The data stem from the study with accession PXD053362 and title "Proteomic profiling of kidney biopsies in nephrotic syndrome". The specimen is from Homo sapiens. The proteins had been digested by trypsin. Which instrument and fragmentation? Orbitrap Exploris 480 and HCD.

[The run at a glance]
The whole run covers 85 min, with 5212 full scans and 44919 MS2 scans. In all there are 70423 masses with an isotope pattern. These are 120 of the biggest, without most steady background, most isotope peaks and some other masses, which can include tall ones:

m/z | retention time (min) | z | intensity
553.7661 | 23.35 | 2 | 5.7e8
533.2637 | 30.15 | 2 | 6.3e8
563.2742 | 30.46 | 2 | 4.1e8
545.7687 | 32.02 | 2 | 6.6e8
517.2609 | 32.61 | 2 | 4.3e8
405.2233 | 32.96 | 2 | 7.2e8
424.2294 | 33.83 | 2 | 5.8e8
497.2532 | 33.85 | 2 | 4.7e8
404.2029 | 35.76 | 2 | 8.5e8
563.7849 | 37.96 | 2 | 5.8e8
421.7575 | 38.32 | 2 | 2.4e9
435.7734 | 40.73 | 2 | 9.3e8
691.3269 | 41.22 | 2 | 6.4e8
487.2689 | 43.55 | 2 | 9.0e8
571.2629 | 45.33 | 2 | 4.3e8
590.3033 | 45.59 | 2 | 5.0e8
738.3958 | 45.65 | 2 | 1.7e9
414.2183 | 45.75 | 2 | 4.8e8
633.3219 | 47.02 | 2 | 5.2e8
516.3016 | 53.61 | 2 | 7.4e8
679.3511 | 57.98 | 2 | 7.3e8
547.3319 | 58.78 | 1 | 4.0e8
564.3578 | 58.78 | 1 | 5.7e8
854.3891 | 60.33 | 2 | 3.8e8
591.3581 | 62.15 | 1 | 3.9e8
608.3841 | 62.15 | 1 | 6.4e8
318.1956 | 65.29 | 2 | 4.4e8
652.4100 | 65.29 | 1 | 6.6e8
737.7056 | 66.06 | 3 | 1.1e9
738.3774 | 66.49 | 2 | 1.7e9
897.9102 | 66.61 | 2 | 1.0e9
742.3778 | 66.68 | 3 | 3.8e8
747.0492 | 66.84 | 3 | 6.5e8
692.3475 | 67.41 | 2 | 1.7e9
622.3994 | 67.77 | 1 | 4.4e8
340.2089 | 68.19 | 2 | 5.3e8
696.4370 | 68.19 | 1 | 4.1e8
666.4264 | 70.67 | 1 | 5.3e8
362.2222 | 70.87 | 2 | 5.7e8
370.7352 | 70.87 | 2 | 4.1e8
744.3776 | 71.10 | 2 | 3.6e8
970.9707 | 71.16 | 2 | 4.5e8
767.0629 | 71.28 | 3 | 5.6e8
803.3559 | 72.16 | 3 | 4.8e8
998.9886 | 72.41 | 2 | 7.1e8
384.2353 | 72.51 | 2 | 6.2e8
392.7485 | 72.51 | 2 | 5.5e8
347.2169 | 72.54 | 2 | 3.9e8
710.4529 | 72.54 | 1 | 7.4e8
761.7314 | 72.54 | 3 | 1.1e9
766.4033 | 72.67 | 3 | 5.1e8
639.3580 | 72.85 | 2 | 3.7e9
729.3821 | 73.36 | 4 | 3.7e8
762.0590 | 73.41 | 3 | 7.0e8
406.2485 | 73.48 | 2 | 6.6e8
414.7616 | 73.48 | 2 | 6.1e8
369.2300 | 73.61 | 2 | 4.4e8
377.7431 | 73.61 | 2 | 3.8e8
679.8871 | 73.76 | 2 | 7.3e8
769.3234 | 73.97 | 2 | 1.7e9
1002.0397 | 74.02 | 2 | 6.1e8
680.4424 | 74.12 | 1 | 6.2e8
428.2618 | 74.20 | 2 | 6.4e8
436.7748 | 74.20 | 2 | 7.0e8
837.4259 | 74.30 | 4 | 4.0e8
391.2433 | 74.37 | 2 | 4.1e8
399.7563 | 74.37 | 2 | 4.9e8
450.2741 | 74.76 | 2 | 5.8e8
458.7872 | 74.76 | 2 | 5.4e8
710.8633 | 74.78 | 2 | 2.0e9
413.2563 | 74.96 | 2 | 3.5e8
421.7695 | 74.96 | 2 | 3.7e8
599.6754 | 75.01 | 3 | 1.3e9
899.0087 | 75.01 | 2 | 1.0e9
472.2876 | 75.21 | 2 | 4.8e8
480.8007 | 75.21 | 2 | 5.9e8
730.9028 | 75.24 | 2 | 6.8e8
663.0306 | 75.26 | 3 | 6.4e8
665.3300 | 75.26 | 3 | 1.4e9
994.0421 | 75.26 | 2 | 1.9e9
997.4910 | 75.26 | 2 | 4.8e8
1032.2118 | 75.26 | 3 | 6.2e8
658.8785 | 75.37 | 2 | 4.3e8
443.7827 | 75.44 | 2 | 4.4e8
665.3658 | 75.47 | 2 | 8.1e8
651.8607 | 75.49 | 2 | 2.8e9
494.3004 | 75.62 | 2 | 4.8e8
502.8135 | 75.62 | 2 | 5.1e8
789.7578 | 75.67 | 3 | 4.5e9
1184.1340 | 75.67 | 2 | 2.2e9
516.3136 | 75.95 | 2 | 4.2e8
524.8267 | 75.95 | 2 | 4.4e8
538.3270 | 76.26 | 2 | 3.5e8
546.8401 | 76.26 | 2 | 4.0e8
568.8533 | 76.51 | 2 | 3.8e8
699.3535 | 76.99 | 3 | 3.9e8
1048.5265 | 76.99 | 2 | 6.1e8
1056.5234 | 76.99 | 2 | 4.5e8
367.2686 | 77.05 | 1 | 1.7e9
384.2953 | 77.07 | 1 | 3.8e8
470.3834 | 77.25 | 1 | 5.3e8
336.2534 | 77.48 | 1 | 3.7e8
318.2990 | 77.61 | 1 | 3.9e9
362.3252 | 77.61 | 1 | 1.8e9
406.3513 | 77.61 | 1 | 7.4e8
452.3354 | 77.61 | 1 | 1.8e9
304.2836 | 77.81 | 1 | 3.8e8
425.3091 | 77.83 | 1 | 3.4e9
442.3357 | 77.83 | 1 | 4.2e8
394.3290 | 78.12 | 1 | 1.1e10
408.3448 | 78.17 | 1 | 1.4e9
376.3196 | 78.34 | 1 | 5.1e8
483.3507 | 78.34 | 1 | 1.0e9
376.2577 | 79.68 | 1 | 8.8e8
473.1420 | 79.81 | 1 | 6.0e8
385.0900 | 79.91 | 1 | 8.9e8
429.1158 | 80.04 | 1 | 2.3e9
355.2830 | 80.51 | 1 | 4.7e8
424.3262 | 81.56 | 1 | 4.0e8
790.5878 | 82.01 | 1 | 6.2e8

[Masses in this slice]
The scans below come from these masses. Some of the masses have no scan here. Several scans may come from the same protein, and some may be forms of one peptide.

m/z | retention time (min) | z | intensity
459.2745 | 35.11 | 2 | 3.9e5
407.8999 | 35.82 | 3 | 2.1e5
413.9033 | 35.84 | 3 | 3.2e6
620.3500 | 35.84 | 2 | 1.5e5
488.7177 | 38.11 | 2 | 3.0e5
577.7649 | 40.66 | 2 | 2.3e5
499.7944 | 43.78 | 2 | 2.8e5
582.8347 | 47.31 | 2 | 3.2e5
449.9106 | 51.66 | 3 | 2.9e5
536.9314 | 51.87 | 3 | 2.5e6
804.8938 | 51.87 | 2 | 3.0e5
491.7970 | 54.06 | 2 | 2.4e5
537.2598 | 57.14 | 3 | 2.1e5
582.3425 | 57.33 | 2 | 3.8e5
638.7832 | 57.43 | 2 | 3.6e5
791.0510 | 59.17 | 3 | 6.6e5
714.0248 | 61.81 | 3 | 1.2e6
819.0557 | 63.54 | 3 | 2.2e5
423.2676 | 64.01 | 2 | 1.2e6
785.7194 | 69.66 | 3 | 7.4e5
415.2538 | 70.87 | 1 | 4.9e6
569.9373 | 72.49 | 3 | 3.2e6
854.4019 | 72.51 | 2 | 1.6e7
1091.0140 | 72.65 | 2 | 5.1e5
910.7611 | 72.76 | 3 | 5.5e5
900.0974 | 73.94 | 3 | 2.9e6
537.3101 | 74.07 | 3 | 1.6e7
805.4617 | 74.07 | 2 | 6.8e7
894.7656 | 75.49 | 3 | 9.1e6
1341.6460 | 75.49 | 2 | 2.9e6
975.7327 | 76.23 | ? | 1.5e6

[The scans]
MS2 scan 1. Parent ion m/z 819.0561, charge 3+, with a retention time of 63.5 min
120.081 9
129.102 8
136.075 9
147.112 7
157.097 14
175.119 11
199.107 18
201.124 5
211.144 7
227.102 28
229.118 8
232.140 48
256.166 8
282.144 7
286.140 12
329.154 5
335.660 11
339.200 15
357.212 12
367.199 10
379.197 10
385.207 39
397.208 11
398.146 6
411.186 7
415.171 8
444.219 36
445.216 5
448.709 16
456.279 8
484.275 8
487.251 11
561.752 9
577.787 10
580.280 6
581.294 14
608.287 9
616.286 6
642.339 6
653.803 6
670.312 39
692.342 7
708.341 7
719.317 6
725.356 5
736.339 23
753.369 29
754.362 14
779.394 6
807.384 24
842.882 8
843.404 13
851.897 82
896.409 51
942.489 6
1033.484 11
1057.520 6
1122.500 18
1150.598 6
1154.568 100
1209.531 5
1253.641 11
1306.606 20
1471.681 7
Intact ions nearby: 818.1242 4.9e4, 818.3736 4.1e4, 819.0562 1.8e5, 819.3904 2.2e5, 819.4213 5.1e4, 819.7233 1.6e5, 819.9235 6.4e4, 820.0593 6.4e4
Rank 1: WGGNPLQPPTTPSPEPEPEPDGR (highly likely)
Protein: Protein-glutamine gamma-glutamyltransferase K (TGM1, P22735)
What each peak is:
y1	175.12
int PT	199.11
int PL	211.14
int PE	227.10
y2	232.14
int PSP	282.14
int TPS	286.14
y3-H2O	329.15
y6^2+	335.66
int PLQ	339.20
int PPTT	397.21
b4-NH3	398.15
int PSPE	411.19
b4	415.17
y4	444.22
y8^2+	448.71
y10^2+	561.75
int PPTTPS	581.29
b6-NH3	608.29
y12^2+	653.80
y6	670.31
b7-NH3	736.34
b7	753.37
y16-H2O^2+	842.88
y16^2+	851.90
y8	896.41
y10	1122.50
y11	1209.53
y12	1306.61

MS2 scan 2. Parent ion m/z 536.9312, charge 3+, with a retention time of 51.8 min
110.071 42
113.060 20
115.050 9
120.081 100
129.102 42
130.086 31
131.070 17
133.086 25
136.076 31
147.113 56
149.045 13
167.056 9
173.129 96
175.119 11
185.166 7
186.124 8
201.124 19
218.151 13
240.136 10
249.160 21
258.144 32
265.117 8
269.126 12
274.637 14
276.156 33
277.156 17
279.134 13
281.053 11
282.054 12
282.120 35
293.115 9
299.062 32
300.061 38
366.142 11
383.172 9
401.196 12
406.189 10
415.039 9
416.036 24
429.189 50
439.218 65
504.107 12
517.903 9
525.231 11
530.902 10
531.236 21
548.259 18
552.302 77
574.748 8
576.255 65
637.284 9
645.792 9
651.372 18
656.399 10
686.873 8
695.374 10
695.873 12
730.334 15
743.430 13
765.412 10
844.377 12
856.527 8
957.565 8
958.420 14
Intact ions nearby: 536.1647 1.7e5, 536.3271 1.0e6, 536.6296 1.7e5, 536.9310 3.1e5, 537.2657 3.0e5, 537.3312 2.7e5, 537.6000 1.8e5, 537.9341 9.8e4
Rank 1: GSHFFPGNNVIYEK (almost certain)
Protein: Protein POF1B (POF1B, Q8WVV4)
What each peak is:
Imm-H	110.07
Imm-F	120.08
y1-H2O	129.10
y1-NH3	130.09
Imm-Y	136.08
y1	147.11
int IY-CO	249.16
y2-H2O	258.14
int YE-CO	265.12
int PGN	269.13
y2	276.16
int IY	277.16
b3	282.12
int YE	293.12
a4	401.20
b4	429.19
y3	439.22
a5	548.26
y4	552.30
b5	576.26
y5	651.37
b7	730.33
y6	765.41
b8	844.38
b9	958.42

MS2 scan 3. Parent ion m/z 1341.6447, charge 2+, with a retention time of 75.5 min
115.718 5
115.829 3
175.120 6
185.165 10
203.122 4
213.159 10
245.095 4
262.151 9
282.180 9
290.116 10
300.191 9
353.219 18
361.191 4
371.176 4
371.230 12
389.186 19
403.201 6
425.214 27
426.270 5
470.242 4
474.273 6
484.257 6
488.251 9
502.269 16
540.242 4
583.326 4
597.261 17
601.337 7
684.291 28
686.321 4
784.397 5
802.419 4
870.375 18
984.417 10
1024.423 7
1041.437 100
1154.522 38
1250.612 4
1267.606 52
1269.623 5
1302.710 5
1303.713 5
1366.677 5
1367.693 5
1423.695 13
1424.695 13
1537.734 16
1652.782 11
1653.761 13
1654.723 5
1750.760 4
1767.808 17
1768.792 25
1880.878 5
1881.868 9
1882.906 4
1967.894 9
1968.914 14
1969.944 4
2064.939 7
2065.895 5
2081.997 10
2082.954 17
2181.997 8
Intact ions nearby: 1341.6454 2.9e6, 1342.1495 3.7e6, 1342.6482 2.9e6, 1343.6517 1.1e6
Rank 1: VISAMVNSLDDNGVLIGNWSGDYSR (almost certain)
Protein: Protein-glutamine gamma-glutamyltransferase K (TGM1, P22735)
What each peak is:
y1	175.12
a2	185.17
b2	213.16
y2	262.15
b3-H2O	282.18
int SAM	290.12
b3	300.19
b4-H2O	353.22
b4	371.23
int SAMV	389.19
int ISAM	403.20
y3	425.21
a5	474.27
b5-H2O	484.26
b5	502.27
y4	540.24
b6-H2O	583.33
y5	597.26
b6	601.34
y6	684.29
b8-H2O	784.40
b8	802.42
y7	870.38
y8	984.42
y9-NH3	1024.42
y9	1041.44
y10	1154.52
y11	1267.61
y12	1366.68
y13	1423.70
y13 isotope	1424.70
y14	1537.73
y15	1652.78
y16-NH3	1750.76
y16	1767.81
y17	1880.88
y17 isotope	1881.87
y18	1967.89
y19-NH3	2064.94

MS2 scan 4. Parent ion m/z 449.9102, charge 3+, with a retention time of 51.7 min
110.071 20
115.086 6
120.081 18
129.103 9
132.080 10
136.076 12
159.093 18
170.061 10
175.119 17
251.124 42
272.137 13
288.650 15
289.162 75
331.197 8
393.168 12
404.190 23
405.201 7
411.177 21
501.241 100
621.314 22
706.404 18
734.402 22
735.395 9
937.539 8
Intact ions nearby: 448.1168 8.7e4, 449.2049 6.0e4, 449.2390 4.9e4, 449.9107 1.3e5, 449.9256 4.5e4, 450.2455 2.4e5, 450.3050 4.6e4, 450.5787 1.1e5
Rank 1: WSHPLLIPDNR (almost certain)
Protein: EH domain-containing protein 3 (EHD3, Q9NZN3) (or a close relative)
What each peak is:
Imm-H	110.07
Imm-W	159.09
y1	175.12
y4^2+	251.12
y2-NH3	272.14
y2	289.16
b3-H2O	393.17
y3	404.19
b3	411.18
y4	501.24
b5	621.31
a6	706.40
b6	734.40
y8	937.54

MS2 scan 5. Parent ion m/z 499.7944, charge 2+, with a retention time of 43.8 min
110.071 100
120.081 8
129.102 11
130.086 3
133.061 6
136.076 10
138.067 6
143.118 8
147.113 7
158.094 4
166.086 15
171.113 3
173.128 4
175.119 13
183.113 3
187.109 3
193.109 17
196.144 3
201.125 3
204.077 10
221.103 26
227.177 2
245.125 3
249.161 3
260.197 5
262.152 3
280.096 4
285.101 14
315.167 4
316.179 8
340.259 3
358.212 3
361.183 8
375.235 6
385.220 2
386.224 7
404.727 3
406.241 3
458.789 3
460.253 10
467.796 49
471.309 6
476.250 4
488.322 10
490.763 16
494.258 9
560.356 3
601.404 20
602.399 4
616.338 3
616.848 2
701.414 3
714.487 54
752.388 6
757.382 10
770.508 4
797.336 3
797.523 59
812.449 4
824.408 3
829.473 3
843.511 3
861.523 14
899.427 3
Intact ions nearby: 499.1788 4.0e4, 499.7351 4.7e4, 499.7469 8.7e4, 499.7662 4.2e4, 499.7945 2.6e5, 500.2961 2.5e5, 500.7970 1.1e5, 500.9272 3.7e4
Rank 1: HM[Oxidation]LLLLSR (almost certain)
Protein: Protein-glutamine gamma-glutamyltransferase K (TGM1, P22735)
What each peak is:
Imm-H	110.07
y1-NH3	158.09
y1	175.12
b2-CH4SO	221.10
y2-NH3	245.13
y2	262.15
b2	285.10
int LLL	340.26
y3-NH3	358.21
y3	375.24
precursor-CH4SO^2+	467.80
y4	488.32
b5-CH4SO	560.36
y5	601.40
y6	714.49
y7-CH4SO	797.52
y7-H2O	843.51
y7	861.52

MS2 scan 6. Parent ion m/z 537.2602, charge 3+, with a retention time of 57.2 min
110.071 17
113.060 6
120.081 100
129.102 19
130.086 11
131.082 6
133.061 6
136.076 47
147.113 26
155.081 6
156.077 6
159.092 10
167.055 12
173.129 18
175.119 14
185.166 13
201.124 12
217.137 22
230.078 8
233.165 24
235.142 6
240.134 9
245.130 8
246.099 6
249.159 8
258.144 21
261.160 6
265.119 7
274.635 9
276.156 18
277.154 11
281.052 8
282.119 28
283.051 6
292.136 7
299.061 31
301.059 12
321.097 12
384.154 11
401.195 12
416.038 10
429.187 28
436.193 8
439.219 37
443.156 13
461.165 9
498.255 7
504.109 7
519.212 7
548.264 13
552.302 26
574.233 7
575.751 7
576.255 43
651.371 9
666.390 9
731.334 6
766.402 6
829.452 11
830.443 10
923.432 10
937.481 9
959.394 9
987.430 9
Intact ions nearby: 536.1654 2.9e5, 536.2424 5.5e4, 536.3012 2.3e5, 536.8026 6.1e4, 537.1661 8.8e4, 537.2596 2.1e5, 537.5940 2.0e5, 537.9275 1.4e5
Against scan 2, this peptide measures about 0.99 Da heavier. The peaks in common include scan 2's b3, b4, b5, y1, y2, y3, y4 and y5. Moved by the same mass: that scan's b9 to 959.39, y6 to 766.40.
Rank 1: GSHFFPGNN[Deamidated]VIYEK (highly likely); alternatively GSHFFPGN[Deamidated]NVIYEK (less likely)
Too few site-determining ions to place the modification firmly.
Protein: Protein POF1B (POF1B, Q8WVV4)
What each peak is for the leading candidate:
Imm-H	110.07
Imm-F	120.08
y1-H2O	129.10
y1-NH3	130.09
Imm-Y	136.08
y1	147.11
int PG	155.08
int NN[Deamidated]	230.08
int FP	245.13
int IY-CO	249.16
y2-H2O	258.14
y2	276.16
int IY	277.15
b3	282.12
int PGNN[Deamidated]	384.15
a4	401.20
b4	429.19
y3	439.22
a5	548.26
y4	552.30
b5	576.26
y5	651.37
y6	766.40
b9	959.39

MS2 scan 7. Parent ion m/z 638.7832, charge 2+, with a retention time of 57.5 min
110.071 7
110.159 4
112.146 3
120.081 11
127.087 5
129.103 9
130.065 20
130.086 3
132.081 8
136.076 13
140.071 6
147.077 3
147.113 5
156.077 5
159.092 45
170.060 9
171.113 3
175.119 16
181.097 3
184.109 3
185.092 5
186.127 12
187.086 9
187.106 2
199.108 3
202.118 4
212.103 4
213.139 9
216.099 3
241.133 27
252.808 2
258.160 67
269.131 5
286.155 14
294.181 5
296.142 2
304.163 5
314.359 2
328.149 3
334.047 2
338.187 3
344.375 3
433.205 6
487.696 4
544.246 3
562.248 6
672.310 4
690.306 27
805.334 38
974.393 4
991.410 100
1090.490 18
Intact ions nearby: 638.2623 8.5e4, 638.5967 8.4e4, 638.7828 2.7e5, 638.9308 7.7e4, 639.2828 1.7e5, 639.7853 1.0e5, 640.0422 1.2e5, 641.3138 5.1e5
Rank 1: WVWDQEEER (almost certain)
Protein: LIM domain only protein 7 (LMO7, Q8WWI1)
What each peak is:
Imm-W	159.09
y1	175.12
a2	258.16
b2	286.16
y2	304.16
y3	433.21
y7-NH3^2+	487.70
y4	562.25
y5	690.31
y6	805.33
y7-NH3	974.39
y7	991.41
y8	1090.49

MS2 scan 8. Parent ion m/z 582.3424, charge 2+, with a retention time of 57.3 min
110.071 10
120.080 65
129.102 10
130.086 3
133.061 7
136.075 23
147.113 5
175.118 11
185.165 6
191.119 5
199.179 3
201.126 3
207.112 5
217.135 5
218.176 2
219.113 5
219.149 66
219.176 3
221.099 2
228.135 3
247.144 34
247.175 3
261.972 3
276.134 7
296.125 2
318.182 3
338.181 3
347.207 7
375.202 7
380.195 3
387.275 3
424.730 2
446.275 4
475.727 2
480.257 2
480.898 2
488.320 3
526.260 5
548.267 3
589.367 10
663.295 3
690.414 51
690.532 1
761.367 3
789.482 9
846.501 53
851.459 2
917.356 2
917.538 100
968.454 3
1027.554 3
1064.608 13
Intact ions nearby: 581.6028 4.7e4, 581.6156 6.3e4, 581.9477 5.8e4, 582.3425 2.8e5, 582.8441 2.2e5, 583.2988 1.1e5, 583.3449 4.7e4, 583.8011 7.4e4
Rank 1: VFAGVTTTVLR (almost certain)
Protein: Protein-glutamine gamma-glutamyltransferase K (TGM1, P22735)
What each peak is:
Imm-F	120.08
y1	175.12
int FA-CO	191.12
int FA	219.11
a2	219.15
int AGV	228.14
b2	247.14
int FAG	276.13
b3	318.18
a4	347.21
b4	375.20
y3	387.28
y4	488.32
y5	589.37
y6	690.41
y7	789.48
y8	846.50
y9	917.54
y10	1064.61

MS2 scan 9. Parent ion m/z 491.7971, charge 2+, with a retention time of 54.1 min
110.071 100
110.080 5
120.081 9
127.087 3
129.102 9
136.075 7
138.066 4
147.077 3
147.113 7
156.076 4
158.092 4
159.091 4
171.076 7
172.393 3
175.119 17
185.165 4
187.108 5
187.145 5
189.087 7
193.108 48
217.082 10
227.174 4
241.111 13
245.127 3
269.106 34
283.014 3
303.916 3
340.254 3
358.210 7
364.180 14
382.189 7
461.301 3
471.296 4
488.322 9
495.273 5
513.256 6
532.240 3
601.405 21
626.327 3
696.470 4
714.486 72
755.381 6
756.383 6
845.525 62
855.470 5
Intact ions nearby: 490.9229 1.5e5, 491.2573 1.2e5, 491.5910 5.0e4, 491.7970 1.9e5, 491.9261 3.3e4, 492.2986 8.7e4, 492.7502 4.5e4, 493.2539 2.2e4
Compared with scan 5, this peptide measures about 15.99 Da lighter. Shared peaks include that scan's y1, y4, y5 and y6. Shifted by that mass: scan 5's b2 to 269.11, y7 to 845.53.
Rank 1: HMLLLLSR (almost certain)
Protein: Protein-glutamine gamma-glutamyltransferase K (TGM1, P22735)
What each peak is:
Imm-H	110.07
y1-NH3	158.09
y1	175.12
int LL	227.17
a2	241.11
y2-NH3	245.13
b2	269.11
y3-NH3	358.21
b3-H2O	364.18
b3	382.19
y4-NH3	471.30
y4	488.32
b4	495.27
y5	601.41
y6-H2O	696.47
y6	714.49
y7	845.53

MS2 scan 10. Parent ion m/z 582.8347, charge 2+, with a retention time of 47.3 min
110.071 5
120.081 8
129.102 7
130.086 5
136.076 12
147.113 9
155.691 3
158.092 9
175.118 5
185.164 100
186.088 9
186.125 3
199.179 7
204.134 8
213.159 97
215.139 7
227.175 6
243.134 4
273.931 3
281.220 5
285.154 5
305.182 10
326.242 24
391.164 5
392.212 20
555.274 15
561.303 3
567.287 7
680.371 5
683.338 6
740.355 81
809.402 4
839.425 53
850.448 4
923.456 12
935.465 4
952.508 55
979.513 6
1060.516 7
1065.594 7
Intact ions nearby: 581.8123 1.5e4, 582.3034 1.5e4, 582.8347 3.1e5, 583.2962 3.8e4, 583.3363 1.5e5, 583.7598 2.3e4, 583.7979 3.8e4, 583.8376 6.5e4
Rank 1: VLLVGQYSTGK (almost certain)
Protein: EH domain-containing protein 3 (EHD3, Q9NZN3) (or a close relative)
What each peak is:
y1-H2O	129.10
y1-NH3	130.09
Imm-Y	136.08
y1	147.11
int GQ-CO	158.09
a2	185.16
int GQ	186.09
y2-H2O	186.13
int LL-CO	199.18
y2	204.13
b2	213.16
int LL	227.18
int VGQ	285.15
y3	305.18
b3	326.24
y4	392.21
y5	555.27
y6	683.34
y7	740.36
y8	839.43
y9	952.51
y10	1065.59

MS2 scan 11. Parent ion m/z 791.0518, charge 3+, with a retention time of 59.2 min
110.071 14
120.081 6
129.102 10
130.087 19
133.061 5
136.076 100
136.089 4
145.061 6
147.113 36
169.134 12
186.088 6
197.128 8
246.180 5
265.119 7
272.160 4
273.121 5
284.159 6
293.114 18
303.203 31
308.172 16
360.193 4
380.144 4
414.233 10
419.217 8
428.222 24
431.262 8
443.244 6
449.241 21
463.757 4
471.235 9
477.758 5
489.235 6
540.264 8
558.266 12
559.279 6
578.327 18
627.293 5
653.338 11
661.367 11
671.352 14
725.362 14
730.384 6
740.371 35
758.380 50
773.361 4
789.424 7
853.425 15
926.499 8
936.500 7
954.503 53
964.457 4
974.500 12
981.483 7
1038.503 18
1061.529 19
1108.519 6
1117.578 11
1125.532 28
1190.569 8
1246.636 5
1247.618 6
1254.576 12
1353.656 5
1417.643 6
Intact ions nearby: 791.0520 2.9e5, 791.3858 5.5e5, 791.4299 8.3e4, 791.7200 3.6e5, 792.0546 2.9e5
Rank 1: LGHYSLSPVYESGQQM[Oxidation]FQGVK (almost certain)
Protein: Kallikrein-5 (KLK5, Q9Y337)
What each peak is:
Imm-H	110.07
Imm-F	120.08
y1-H2O	129.10
y1-NH3	130.09
Imm-Y	136.08
int SG	145.06
y1	147.11
int PV-CO	169.13
int GQ	186.09
int PV	197.13
y2	246.18
int YE-CO	265.12
int SGQ	273.12
int SPV	284.16
int YE	293.11
y3	303.20
b3	308.17
int PVY	360.19
int YES	380.14
y4-NH3	414.23
b8-H2O^2+	419.22
b8^2+	428.22
y4	431.26
a4	443.24
b4	471.24
b9^2+	477.76
int PVYE	489.24
b5-H2O	540.26
b5	558.27
b10^2+	559.28
y5	578.33
b6-H2O	653.34
y6-CH4SO	661.37
b6	671.35
y6	725.36
a7	730.38
b7-H2O	740.37
b7	758.38
y7-CH4SO	789.42
y7	853.43
b9-H2O	936.50
b9	954.50
y8-NH3	964.46
y9-CH4SO	974.50
y8	981.48
y9	1038.50
y10-NH3	1108.52
b10	1117.58
y10	1125.53
y11	1254.58
y12	1417.64

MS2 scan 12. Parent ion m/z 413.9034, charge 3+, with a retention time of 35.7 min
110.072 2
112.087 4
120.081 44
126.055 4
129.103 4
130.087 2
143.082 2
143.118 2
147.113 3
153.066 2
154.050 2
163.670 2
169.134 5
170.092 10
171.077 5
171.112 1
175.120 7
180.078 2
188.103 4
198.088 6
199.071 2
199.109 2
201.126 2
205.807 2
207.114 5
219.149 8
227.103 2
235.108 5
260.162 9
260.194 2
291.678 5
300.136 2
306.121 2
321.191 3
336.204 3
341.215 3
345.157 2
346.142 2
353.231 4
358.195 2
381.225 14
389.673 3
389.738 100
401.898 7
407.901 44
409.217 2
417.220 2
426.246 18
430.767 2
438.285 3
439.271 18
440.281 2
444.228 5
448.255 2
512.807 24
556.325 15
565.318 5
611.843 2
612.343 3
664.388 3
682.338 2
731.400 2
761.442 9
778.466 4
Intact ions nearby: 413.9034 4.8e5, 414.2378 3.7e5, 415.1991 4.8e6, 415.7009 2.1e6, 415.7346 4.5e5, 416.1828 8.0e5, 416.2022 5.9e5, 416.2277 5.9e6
Rank 1: QSFVPVRPGPR (almost certain)
Protein: Protein-glutamine gamma-glutamyltransferase K (TGM1, P22735)
What each peak is:
Imm-R-NH3	112.09
Imm-F	120.08
y1	175.12
a2	188.10
b2-H2O	198.09
b2-NH3	199.07
int SF-CO	207.11
int SF	235.11
y5^2+	291.68
y6^2+	341.22
b3-H2O	345.16
b3-NH3	346.14
int PVR	353.23
y7-NH3^2+	381.23
y7^2+	389.74
precursor-H2O^3+	407.90
y4-NH3	409.22
y4	426.25
y8^2+	439.27
b4-H2O	444.23
y9^2+	512.81
y10^2+	556.33
y5-NH3	565.32
y6-NH3	664.39
y7-NH3	761.44
y7	778.47

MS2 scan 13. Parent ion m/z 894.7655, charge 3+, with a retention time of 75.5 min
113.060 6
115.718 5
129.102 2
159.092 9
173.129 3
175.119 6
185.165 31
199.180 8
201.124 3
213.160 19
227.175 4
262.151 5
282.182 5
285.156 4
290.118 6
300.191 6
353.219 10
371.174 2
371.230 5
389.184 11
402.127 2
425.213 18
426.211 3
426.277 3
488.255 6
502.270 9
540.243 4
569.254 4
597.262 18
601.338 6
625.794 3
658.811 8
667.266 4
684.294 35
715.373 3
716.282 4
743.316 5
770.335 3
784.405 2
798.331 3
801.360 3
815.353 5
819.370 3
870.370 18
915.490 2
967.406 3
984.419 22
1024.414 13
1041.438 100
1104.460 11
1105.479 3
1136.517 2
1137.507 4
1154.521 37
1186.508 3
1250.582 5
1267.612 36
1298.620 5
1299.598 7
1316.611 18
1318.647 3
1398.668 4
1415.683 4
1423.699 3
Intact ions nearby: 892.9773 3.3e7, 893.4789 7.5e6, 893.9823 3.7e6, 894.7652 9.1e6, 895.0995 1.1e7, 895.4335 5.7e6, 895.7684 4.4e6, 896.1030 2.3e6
The same neutral mass as scan 3, at another charge and at about the same time. Recurring here: that scan's y5, y6, y7, y8, y9, y10, y11 and y13.
Rank 1: VISAMVNSLDDNGVLIGNWSGDYSR (almost certain)
Protein: Protein-glutamine gamma-glutamyltransferase K (TGM1, P22735)
What each peak is:
Imm-W	159.09
int IS-CO	173.13
y1	175.12
a2	185.17
int LI-CO	199.18
int IS	201.12
b2	213.16
int LI	227.18
y2	262.15
b3-H2O	282.18
int IGN	285.16
int SAM	290.12
b3	300.19
b4-H2O	353.22
b4	371.23
int SAMV	389.18
int DDNG	402.13
y3	425.21
b5	502.27
y4	540.24
y10-NH3^2+	569.25
y5	597.26
b6	601.34
y11-NH3^2+	625.79
y6-NH3	667.27
y6	684.29
b7	715.37
b8-H2O	784.41
y7	870.37
b9	915.49
y8	984.42
y9-NH3	1024.41
y9	1041.44
y10-H2O	1136.52
y10-NH3	1137.51
y10	1154.52
y11-NH3	1250.58
y11	1267.61
b13-H2O	1298.62
b13-NH3	1299.60
b13	1316.61
b14-NH3	1398.67
b14	1415.68
y13	1423.70

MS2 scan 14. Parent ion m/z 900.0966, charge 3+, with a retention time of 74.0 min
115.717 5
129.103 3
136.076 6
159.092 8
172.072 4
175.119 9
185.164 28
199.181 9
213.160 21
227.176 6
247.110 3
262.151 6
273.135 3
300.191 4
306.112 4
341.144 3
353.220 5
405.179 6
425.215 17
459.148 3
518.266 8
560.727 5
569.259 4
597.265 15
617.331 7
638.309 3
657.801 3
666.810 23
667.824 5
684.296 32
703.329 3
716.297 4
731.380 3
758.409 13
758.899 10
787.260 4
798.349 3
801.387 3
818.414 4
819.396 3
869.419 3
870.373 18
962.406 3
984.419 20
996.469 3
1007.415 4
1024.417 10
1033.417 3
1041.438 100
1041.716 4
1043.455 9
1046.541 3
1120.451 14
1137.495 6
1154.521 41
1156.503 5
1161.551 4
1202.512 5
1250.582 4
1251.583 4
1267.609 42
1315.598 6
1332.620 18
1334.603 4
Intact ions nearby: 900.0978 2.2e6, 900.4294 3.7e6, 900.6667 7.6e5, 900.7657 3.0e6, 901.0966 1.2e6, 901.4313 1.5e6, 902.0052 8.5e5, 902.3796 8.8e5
Against scan 3, this peptide measures about 15.99 Da heavier. The peaks in common include that scan's y3, y5, y6, y7, y8, y9, y10 and y11. Moved by the same mass: that scan's b5 to 518.27, b6 to 617.33, b8 to 818.41.
Rank 1: VISAM[Oxidation]VNSLDDNGVLIGNWSGDYSR (almost certain)
Protein: Protein-glutamine gamma-glutamyltransferase K (TGM1, P22735)
What each peak is:
Imm-Y	136.08
Imm-W	159.09
int NG	172.07
y1	175.12
a2	185.16
int LI-CO	199.18
b2	213.16
int LI	227.18
int M[Oxidation]V	247.11
y2	262.15
b3	300.19
int SAM[Oxidation]	306.11
b4-H2O	353.22
int SAM[Oxidation]V	405.18
y3	425.22
b5	518.27
y10-NH3^2+	569.26
y5	597.27
b6	617.33
y6	684.30
b7	731.38
b8-NH3	801.39
b8	818.41
y7	870.37
y8	984.42
y9-NH3	1024.42
y9	1041.44
y10-NH3	1137.50
y10	1154.52
b11	1161.55
y11-NH3	1250.58
y11-NH3 isotope	1251.58
y11	1267.61
b13-NH3	1315.60
b13	1332.62

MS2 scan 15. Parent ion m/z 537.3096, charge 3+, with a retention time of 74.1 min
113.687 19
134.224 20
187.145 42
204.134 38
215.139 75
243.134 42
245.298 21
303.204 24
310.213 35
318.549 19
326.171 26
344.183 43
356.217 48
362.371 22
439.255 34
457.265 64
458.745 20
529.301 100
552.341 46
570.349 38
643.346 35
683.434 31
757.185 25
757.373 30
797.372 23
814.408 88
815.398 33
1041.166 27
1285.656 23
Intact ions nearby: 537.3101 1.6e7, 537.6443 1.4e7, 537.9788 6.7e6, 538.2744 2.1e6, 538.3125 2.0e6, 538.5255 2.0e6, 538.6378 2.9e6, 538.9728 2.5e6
Rank 1: ITLELLIGNNPEVGK (almost certain)
Protein: Protein-glutamine gamma-glutamyltransferase K (TGM1, P22735)
What each peak is:
a2	187.15
y2	204.13
b2	215.14
int LE	243.13
y3	303.20
b3-H2O	310.21
int PEV	326.17
int TLE	344.18
int LEL	356.22
b4-H2O	439.26
b4	457.27
y5	529.30
b5-H2O	552.34
b5	570.35
y6	643.35
b6	683.43
y7	757.37
y8-NH3	797.37
y8	814.41

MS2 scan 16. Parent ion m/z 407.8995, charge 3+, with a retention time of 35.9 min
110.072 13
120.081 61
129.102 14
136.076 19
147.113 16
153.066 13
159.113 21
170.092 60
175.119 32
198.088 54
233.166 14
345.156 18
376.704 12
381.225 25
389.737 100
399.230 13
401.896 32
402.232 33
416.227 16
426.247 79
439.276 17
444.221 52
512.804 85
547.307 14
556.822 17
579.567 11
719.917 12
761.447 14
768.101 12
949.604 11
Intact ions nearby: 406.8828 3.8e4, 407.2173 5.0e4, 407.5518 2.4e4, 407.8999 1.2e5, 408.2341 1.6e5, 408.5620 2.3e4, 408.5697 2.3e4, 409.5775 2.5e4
Relative to scan 12, this peptide measures about 18.01 Da lighter. Shared peaks include scan 12's y1, y4, y7^2+, y8^2+ and y9^2+. Shifted by that mass, divided by the ion's charge: that scan's y10^2+ to 547.31.
Rank 1: QS[Dehydrated]FVPVRPGPR (highly likely)
Protein: Protein-glutamine gamma-glutamyltransferase K (TGM1, P22735)
What each peak is:
Imm-F	120.08
a2	170.09
y1	175.12
b2	198.09
b3	345.16
y7-NH3^2+	381.23
y7^2+	389.74
precursor-H2O^3+	401.90
precursor-NH3^3+	402.23
a4	416.23
y4	426.25
y8^2+	439.28
b4	444.22
y9^2+	512.80
y10^2+	547.31
y7-NH3	761.45

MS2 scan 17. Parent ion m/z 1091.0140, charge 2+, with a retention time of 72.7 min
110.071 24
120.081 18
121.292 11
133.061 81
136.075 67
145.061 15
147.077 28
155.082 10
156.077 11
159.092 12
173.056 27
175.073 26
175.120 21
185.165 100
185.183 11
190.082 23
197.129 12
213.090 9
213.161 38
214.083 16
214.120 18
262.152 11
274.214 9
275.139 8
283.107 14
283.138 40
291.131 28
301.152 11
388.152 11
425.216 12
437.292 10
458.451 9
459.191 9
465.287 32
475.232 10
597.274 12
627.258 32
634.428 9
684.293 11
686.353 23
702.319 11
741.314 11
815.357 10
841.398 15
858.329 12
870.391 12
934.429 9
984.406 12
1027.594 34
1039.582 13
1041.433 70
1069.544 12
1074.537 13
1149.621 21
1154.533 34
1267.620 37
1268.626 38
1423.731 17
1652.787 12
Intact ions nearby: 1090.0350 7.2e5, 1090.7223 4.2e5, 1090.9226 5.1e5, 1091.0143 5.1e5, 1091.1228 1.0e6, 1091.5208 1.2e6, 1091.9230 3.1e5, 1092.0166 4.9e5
Compared with scan 13, the neutral mass is about 501.26 Da lighter. Shared peaks include that scan's y3, y5, y6, y7, y8, y9, y10 and y11. Moved by the same mass: scan 13's b13 to 815.36 (b8 here).
Rank 1: VNSLDDNGVLIGNWSGDYSR (almost certain)
Protein: Protein-glutamine gamma-glutamyltransferase K (TGM1, P22735)
What each peak is:
Imm-Y	136.08
Imm-W	159.09
y1	175.12
b2	214.12
y2	262.15
b3-H2O	283.14
b3	301.15
y3	425.22
y5	597.27
b6-NH3	627.26
y6	684.29
b7-NH3	741.31
b8	815.36
y7	870.39
y8	984.41
y9	1041.43
y10	1154.53
y11	1267.62
y11 isotope	1268.63
y13	1423.73
y15	1652.79

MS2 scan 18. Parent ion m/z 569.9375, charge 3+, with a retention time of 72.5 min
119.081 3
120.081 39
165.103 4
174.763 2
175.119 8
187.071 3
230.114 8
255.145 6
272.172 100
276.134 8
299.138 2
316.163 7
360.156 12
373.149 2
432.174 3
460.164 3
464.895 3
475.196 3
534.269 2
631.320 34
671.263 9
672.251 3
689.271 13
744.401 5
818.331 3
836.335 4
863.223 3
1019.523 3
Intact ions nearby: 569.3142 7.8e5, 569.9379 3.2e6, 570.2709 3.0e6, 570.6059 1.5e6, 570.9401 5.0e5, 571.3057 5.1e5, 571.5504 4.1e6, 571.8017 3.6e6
Rank 1: TQSDAGEFQLPFDPR (almost certain)
Protein: Protein-glutamine gamma-glutamyltransferase K (TGM1, P22735)
What each peak is:
Imm-F	120.08
y1	175.12
int DA	187.07
b2	230.11
y2-NH3	255.15
y2	272.17
int FQ	276.13
b3-H2O	299.14
y5^2+	316.16
int PFD	360.16
b4	432.17
y4	534.27
y5	631.32
b7-H2O	671.26
b7-NH3	672.25
b7	689.27
y6	744.40
b8-H2O	818.33
b8	836.34
y8	1019.52

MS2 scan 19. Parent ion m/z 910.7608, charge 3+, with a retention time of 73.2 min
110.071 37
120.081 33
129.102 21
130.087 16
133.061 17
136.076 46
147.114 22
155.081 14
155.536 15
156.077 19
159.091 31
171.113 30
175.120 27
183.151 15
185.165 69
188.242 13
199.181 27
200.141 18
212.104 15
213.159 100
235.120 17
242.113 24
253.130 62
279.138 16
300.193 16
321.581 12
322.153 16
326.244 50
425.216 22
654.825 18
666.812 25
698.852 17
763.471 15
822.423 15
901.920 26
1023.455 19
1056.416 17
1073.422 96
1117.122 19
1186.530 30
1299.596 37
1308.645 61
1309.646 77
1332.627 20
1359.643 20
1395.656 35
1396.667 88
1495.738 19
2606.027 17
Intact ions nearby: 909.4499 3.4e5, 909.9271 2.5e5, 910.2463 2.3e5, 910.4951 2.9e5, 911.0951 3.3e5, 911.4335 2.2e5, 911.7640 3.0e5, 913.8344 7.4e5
Rank 1: VISAM[Oxidation]VNSLDDNGVLIGNW[Dioxidation]SGDYSR (less likely)
Protein: Protein-glutamine gamma-glutamyltransferase K (TGM1, P22735), if the peptide is right
What each peak is:
Imm-Y	136.08
Imm-W	159.09
y1	175.12
a2	185.17
b2	213.16
b3	300.19
int VLI	326.24
y3	425.22
y9-NH3	1056.42
y9	1073.42
y10	1186.53
y11	1299.60
b13	1332.63

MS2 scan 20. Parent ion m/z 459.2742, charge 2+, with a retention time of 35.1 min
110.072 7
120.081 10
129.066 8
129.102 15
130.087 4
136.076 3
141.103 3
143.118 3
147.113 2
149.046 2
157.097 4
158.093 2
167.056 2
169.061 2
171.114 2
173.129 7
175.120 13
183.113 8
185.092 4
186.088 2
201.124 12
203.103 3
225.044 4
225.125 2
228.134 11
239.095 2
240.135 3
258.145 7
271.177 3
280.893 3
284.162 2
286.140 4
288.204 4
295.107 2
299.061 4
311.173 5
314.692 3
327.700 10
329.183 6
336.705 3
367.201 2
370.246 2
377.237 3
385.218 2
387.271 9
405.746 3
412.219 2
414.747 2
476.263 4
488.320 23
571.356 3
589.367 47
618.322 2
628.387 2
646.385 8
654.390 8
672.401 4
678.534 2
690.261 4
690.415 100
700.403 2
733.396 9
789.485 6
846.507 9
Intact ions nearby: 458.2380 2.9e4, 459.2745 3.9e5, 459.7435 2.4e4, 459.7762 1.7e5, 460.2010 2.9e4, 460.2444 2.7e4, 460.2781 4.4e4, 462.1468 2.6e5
Against scan 8, this peptide measures about 246.14 Da lighter. Shared peaks include that scan's y1, y3, y4, y5, y6, y7 and y8. Moved by the same mass: that scan's b4 to 129.07 (b2 here).
Rank 1: AGVTTTVLR (almost certain)
Protein: Protein-glutamine gamma-glutamyltransferase K (TGM1, P22735)
What each peak is:
b2	129.07
int GV-CO	129.10
int GV	157.10
y1-NH3	158.09
int VT-CO	173.13
y1	175.12
int VT-H2O	183.11
int TT-H2O	185.09
int VT	201.12
int TT	203.10
b3	228.13
int GVT-H2O	240.14
int GVT	258.15
y2-NH3	271.18
y2	288.20
b4-H2O	311.17
b4	329.18
y6-H2O^2+	336.71
y3-NH3	370.25
y3	387.27
b5-H2O	412.22
y8-H2O^2+	414.75
y4	488.32
y5-H2O	571.36
y5	589.37
y6-H2O	672.40
y6	690.42
y7	789.49
y8	846.51

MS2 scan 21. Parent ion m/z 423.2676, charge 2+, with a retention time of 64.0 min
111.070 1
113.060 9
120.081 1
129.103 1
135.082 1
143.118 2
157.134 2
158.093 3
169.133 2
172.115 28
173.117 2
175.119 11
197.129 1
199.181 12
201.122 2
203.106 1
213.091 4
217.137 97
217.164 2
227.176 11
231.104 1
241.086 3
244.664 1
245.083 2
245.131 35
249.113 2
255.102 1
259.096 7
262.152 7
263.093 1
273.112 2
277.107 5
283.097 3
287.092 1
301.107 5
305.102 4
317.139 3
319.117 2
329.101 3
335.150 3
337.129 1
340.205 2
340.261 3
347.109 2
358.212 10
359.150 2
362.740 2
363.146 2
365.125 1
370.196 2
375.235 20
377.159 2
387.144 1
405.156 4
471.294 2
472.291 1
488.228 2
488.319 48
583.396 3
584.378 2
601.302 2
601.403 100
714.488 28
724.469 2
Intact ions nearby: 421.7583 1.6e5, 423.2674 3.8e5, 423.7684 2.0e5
Against scan 9, this peptide measures about 137.06 Da lighter. Shared peaks include that scan's y1, y4, y5 and y6. Shifted by that mass: that scan's b3 to 245.13 (b2 here), b4 to 358.21 (b3 here).
Rank 1: MLLLLSR (almost certain)
Protein: Protein-glutamine gamma-glutamyltransferase K (TGM1, P22735)
What each peak is:
y1-NH3	158.09
y1	175.12
int LL-CO	199.18
int LS	201.12
a2	217.14
int LL	227.18
y4^2+	244.66
b2	245.13
y2	262.15
b3-H2O	340.21
int LLL	340.26
b3	358.21
y3	375.24
b4	471.29
y4	488.32
y5-H2O	583.40
b5	584.38
y5	601.40
y6	714.49

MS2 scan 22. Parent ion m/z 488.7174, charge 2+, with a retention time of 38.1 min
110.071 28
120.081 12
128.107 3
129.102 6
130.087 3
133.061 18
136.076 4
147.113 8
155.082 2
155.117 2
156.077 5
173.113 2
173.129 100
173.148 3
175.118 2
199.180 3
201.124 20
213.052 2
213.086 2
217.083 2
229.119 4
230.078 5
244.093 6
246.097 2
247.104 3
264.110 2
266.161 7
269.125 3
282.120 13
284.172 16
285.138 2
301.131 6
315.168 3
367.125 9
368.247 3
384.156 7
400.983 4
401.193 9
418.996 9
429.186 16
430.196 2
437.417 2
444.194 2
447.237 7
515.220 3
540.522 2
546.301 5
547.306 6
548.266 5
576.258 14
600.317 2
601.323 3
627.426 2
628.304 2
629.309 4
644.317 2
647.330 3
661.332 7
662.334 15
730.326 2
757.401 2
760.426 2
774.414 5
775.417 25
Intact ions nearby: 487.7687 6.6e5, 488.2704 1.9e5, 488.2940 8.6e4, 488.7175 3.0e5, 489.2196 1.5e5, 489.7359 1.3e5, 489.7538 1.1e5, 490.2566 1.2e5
Against scan 2, the neutral mass is about 632.35 Da lighter. Recurring here: that scan's b3, b4, b5 and b7. Moved by the same mass: that scan's y6 to 133.06 (y1 here).
Rank 1: GSHFFPGNN (almost certain)
Protein: Protein POF1B (POF1B, Q8WVV4)
What each peak is:
Imm-H	110.07
Imm-F	120.08
y1	133.06
y2-NH3	230.08
y2	247.10
b3-H2O	264.11
int PGN	269.13
b3	282.12
y4-NH3	384.16
a4	401.19
b4	429.19
b5	576.26
b7	730.33

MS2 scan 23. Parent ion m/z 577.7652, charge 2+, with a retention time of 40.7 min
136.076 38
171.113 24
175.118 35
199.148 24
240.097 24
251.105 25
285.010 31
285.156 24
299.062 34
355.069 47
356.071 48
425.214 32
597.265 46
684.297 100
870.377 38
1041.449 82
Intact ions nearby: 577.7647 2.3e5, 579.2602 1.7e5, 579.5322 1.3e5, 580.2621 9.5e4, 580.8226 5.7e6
Against scan 17, this peptide measures about 1026.50 Da lighter. The peaks in common include scan 17's y1, y3, y5, y6, y7 and y9.
Rank 1: IGNWSGDYSR (almost certain)
Protein: Protein-glutamine gamma-glutamyltransferase K (TGM1, P22735)
What each peak is:
Imm-Y	136.08
b2	171.11
y1	175.12
int YS	251.11
b3	285.16
y3	425.21
y5	597.27
y6	684.30
y7	870.38
y9	1041.45

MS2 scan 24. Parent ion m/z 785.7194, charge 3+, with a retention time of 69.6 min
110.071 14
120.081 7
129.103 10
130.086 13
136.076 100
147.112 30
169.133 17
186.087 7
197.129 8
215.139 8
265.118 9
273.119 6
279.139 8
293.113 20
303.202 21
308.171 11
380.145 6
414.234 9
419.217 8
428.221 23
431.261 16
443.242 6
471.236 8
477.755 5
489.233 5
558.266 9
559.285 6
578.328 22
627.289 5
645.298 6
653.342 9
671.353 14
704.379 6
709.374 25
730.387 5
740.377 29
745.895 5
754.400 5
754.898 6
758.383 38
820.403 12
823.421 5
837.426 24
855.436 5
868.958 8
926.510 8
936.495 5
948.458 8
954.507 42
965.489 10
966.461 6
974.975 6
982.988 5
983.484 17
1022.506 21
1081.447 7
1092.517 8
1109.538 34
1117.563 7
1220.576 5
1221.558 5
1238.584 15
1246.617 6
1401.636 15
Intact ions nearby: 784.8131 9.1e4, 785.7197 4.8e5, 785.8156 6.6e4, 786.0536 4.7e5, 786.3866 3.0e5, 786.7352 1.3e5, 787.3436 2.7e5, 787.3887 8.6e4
Compared with scan 11, the neutral mass is about 16.00 Da lighter. Shared peaks include that scan's b9, b9^2+, b10, b10^2+, y1, y3, y4 and y5. Shifted by that mass: scan 11's y6 to 709.37, y7 to 837.43, y8 to 965.49, y9 to 1022.51, y10 to 1109.54.
Rank 1: LGHYSLSPVYESGQQMFQGVK (almost certain)
Protein: Kallikrein-5 (KLK5, Q9Y337)
What each peak is:
Imm-H	110.07
Imm-F	120.08
y1-H2O	129.10
y1-NH3	130.09
Imm-Y	136.08
y1	147.11
int PV-CO	169.13
int GQ	186.09
int PV	197.13
int YE-CO	265.12
int SGQ	273.12
int YE	293.11
y3	303.20
b3	308.17
int YES	380.15
y4-NH3	414.23
y7^2+	419.22
b8^2+	428.22
y4	431.26
a4	443.24
b4	471.24
b9^2+	477.76
int PVYE	489.23
b5	558.27
b10^2+	559.29
y5	578.33
b6-H2O	653.34
b6	671.35
y6	709.37
a7	730.39
b7-H2O	740.38
b7	758.38
y7-NH3	820.40
y7	837.43
b8	855.44
a9	926.51
b9-H2O	936.50
y8-NH3	948.46
b9	954.51
y8	965.49
y9	1022.51
y10-NH3	1092.52
y10	1109.54
b10	1117.56
y11-H2O	1220.58
y11-NH3	1221.56
y11	1238.58
b11	1246.62
y12	1401.64

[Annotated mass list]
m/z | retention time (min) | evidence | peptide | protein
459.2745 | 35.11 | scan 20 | AGVTTTVLR | TGM1
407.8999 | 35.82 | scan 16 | QS[Dehydrated]FVPVRPGPR | TGM1
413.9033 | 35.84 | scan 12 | QSFVPVRPGPR | TGM1
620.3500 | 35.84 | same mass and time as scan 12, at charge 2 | QSFVPVRPGPR | TGM1
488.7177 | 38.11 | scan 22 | GSHFFPGNN | POF1B
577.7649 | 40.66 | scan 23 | IGNWSGDYSR | TGM1
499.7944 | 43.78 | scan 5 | HM[Oxidation]LLLLSR | TGM1
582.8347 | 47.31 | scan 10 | VLLVGQYSTGK | EHD3 (or a close relative)
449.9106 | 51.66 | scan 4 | WSHPLLIPDNR | EHD3 (or a close relative)
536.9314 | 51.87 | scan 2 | GSHFFPGNNVIYEK | POF1B
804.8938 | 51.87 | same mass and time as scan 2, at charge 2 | GSHFFPGNNVIYEK | POF1B
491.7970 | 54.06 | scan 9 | HMLLLLSR | TGM1
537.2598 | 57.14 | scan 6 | GSHFFPGNN[Deamidated]VIYEK (site uncertain) | POF1B
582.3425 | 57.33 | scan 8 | VFAGVTTTVLR | TGM1
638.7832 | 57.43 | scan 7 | WVWDQEEER | LMO7
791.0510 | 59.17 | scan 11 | LGHYSLSPVYESGQQM[Oxidation]FQGVK | KLK5
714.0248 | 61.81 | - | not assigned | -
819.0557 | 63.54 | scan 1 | WGGNPLQPPTTPSPEPEPEPDGR | TGM1
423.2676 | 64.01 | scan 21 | MLLLLSR | TGM1
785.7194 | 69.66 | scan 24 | LGHYSLSPVYESGQQMFQGVK | KLK5
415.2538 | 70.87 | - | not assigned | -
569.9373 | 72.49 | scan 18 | TQSDAGEFQLPFDPR | TGM1
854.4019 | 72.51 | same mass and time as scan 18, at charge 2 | TQSDAGEFQLPFDPR | TGM1
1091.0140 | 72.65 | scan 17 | VNSLDDNGVLIGNWSGDYSR | TGM1
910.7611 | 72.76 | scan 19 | VISAM[Oxidation]VNSLDDNGVLIGNW[Dioxidation]SGDYSR (only a guess) | TGM1, if the peptide is right
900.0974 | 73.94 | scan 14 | VISAM[Oxidation]VNSLDDNGVLIGNWSGDYSR | TGM1
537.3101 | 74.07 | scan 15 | ITLELLIGNNPEVGK | TGM1
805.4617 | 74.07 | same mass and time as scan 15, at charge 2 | ITLELLIGNNPEVGK | TGM1
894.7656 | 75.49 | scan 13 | VISAMVNSLDDNGVLIGNWSGDYSR | TGM1
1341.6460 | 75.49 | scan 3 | VISAMVNSLDDNGVLIGNWSGDYSR | TGM1
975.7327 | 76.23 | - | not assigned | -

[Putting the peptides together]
- Scans 1, 3, 5, 8, 9, 12, 13, 14, 15, 16, 17, 18, 20, 21 and 23: 11 peptides of Protein-glutamine gamma-glutamyltransferase K (TGM1, P22735). These scans cover residues 12-34, 148-155, 163-177, 226-240, 324-348, 379-389 and 754-764 of its 817 residues. Scan 19 may belong here too.
- Scans 2, 6 and 22: 2 peptides of Protein POF1B (POF1B, Q8WVV4). These scans cover residues 155-168 of its 589 residues.
- Scans 4 and 10: 2 peptides of EH domain-containing protein 3 (EHD3, Q9NZN3). These scans cover residues 61-71 and 258-268 of its 535 residues. Each could also come from a close relative.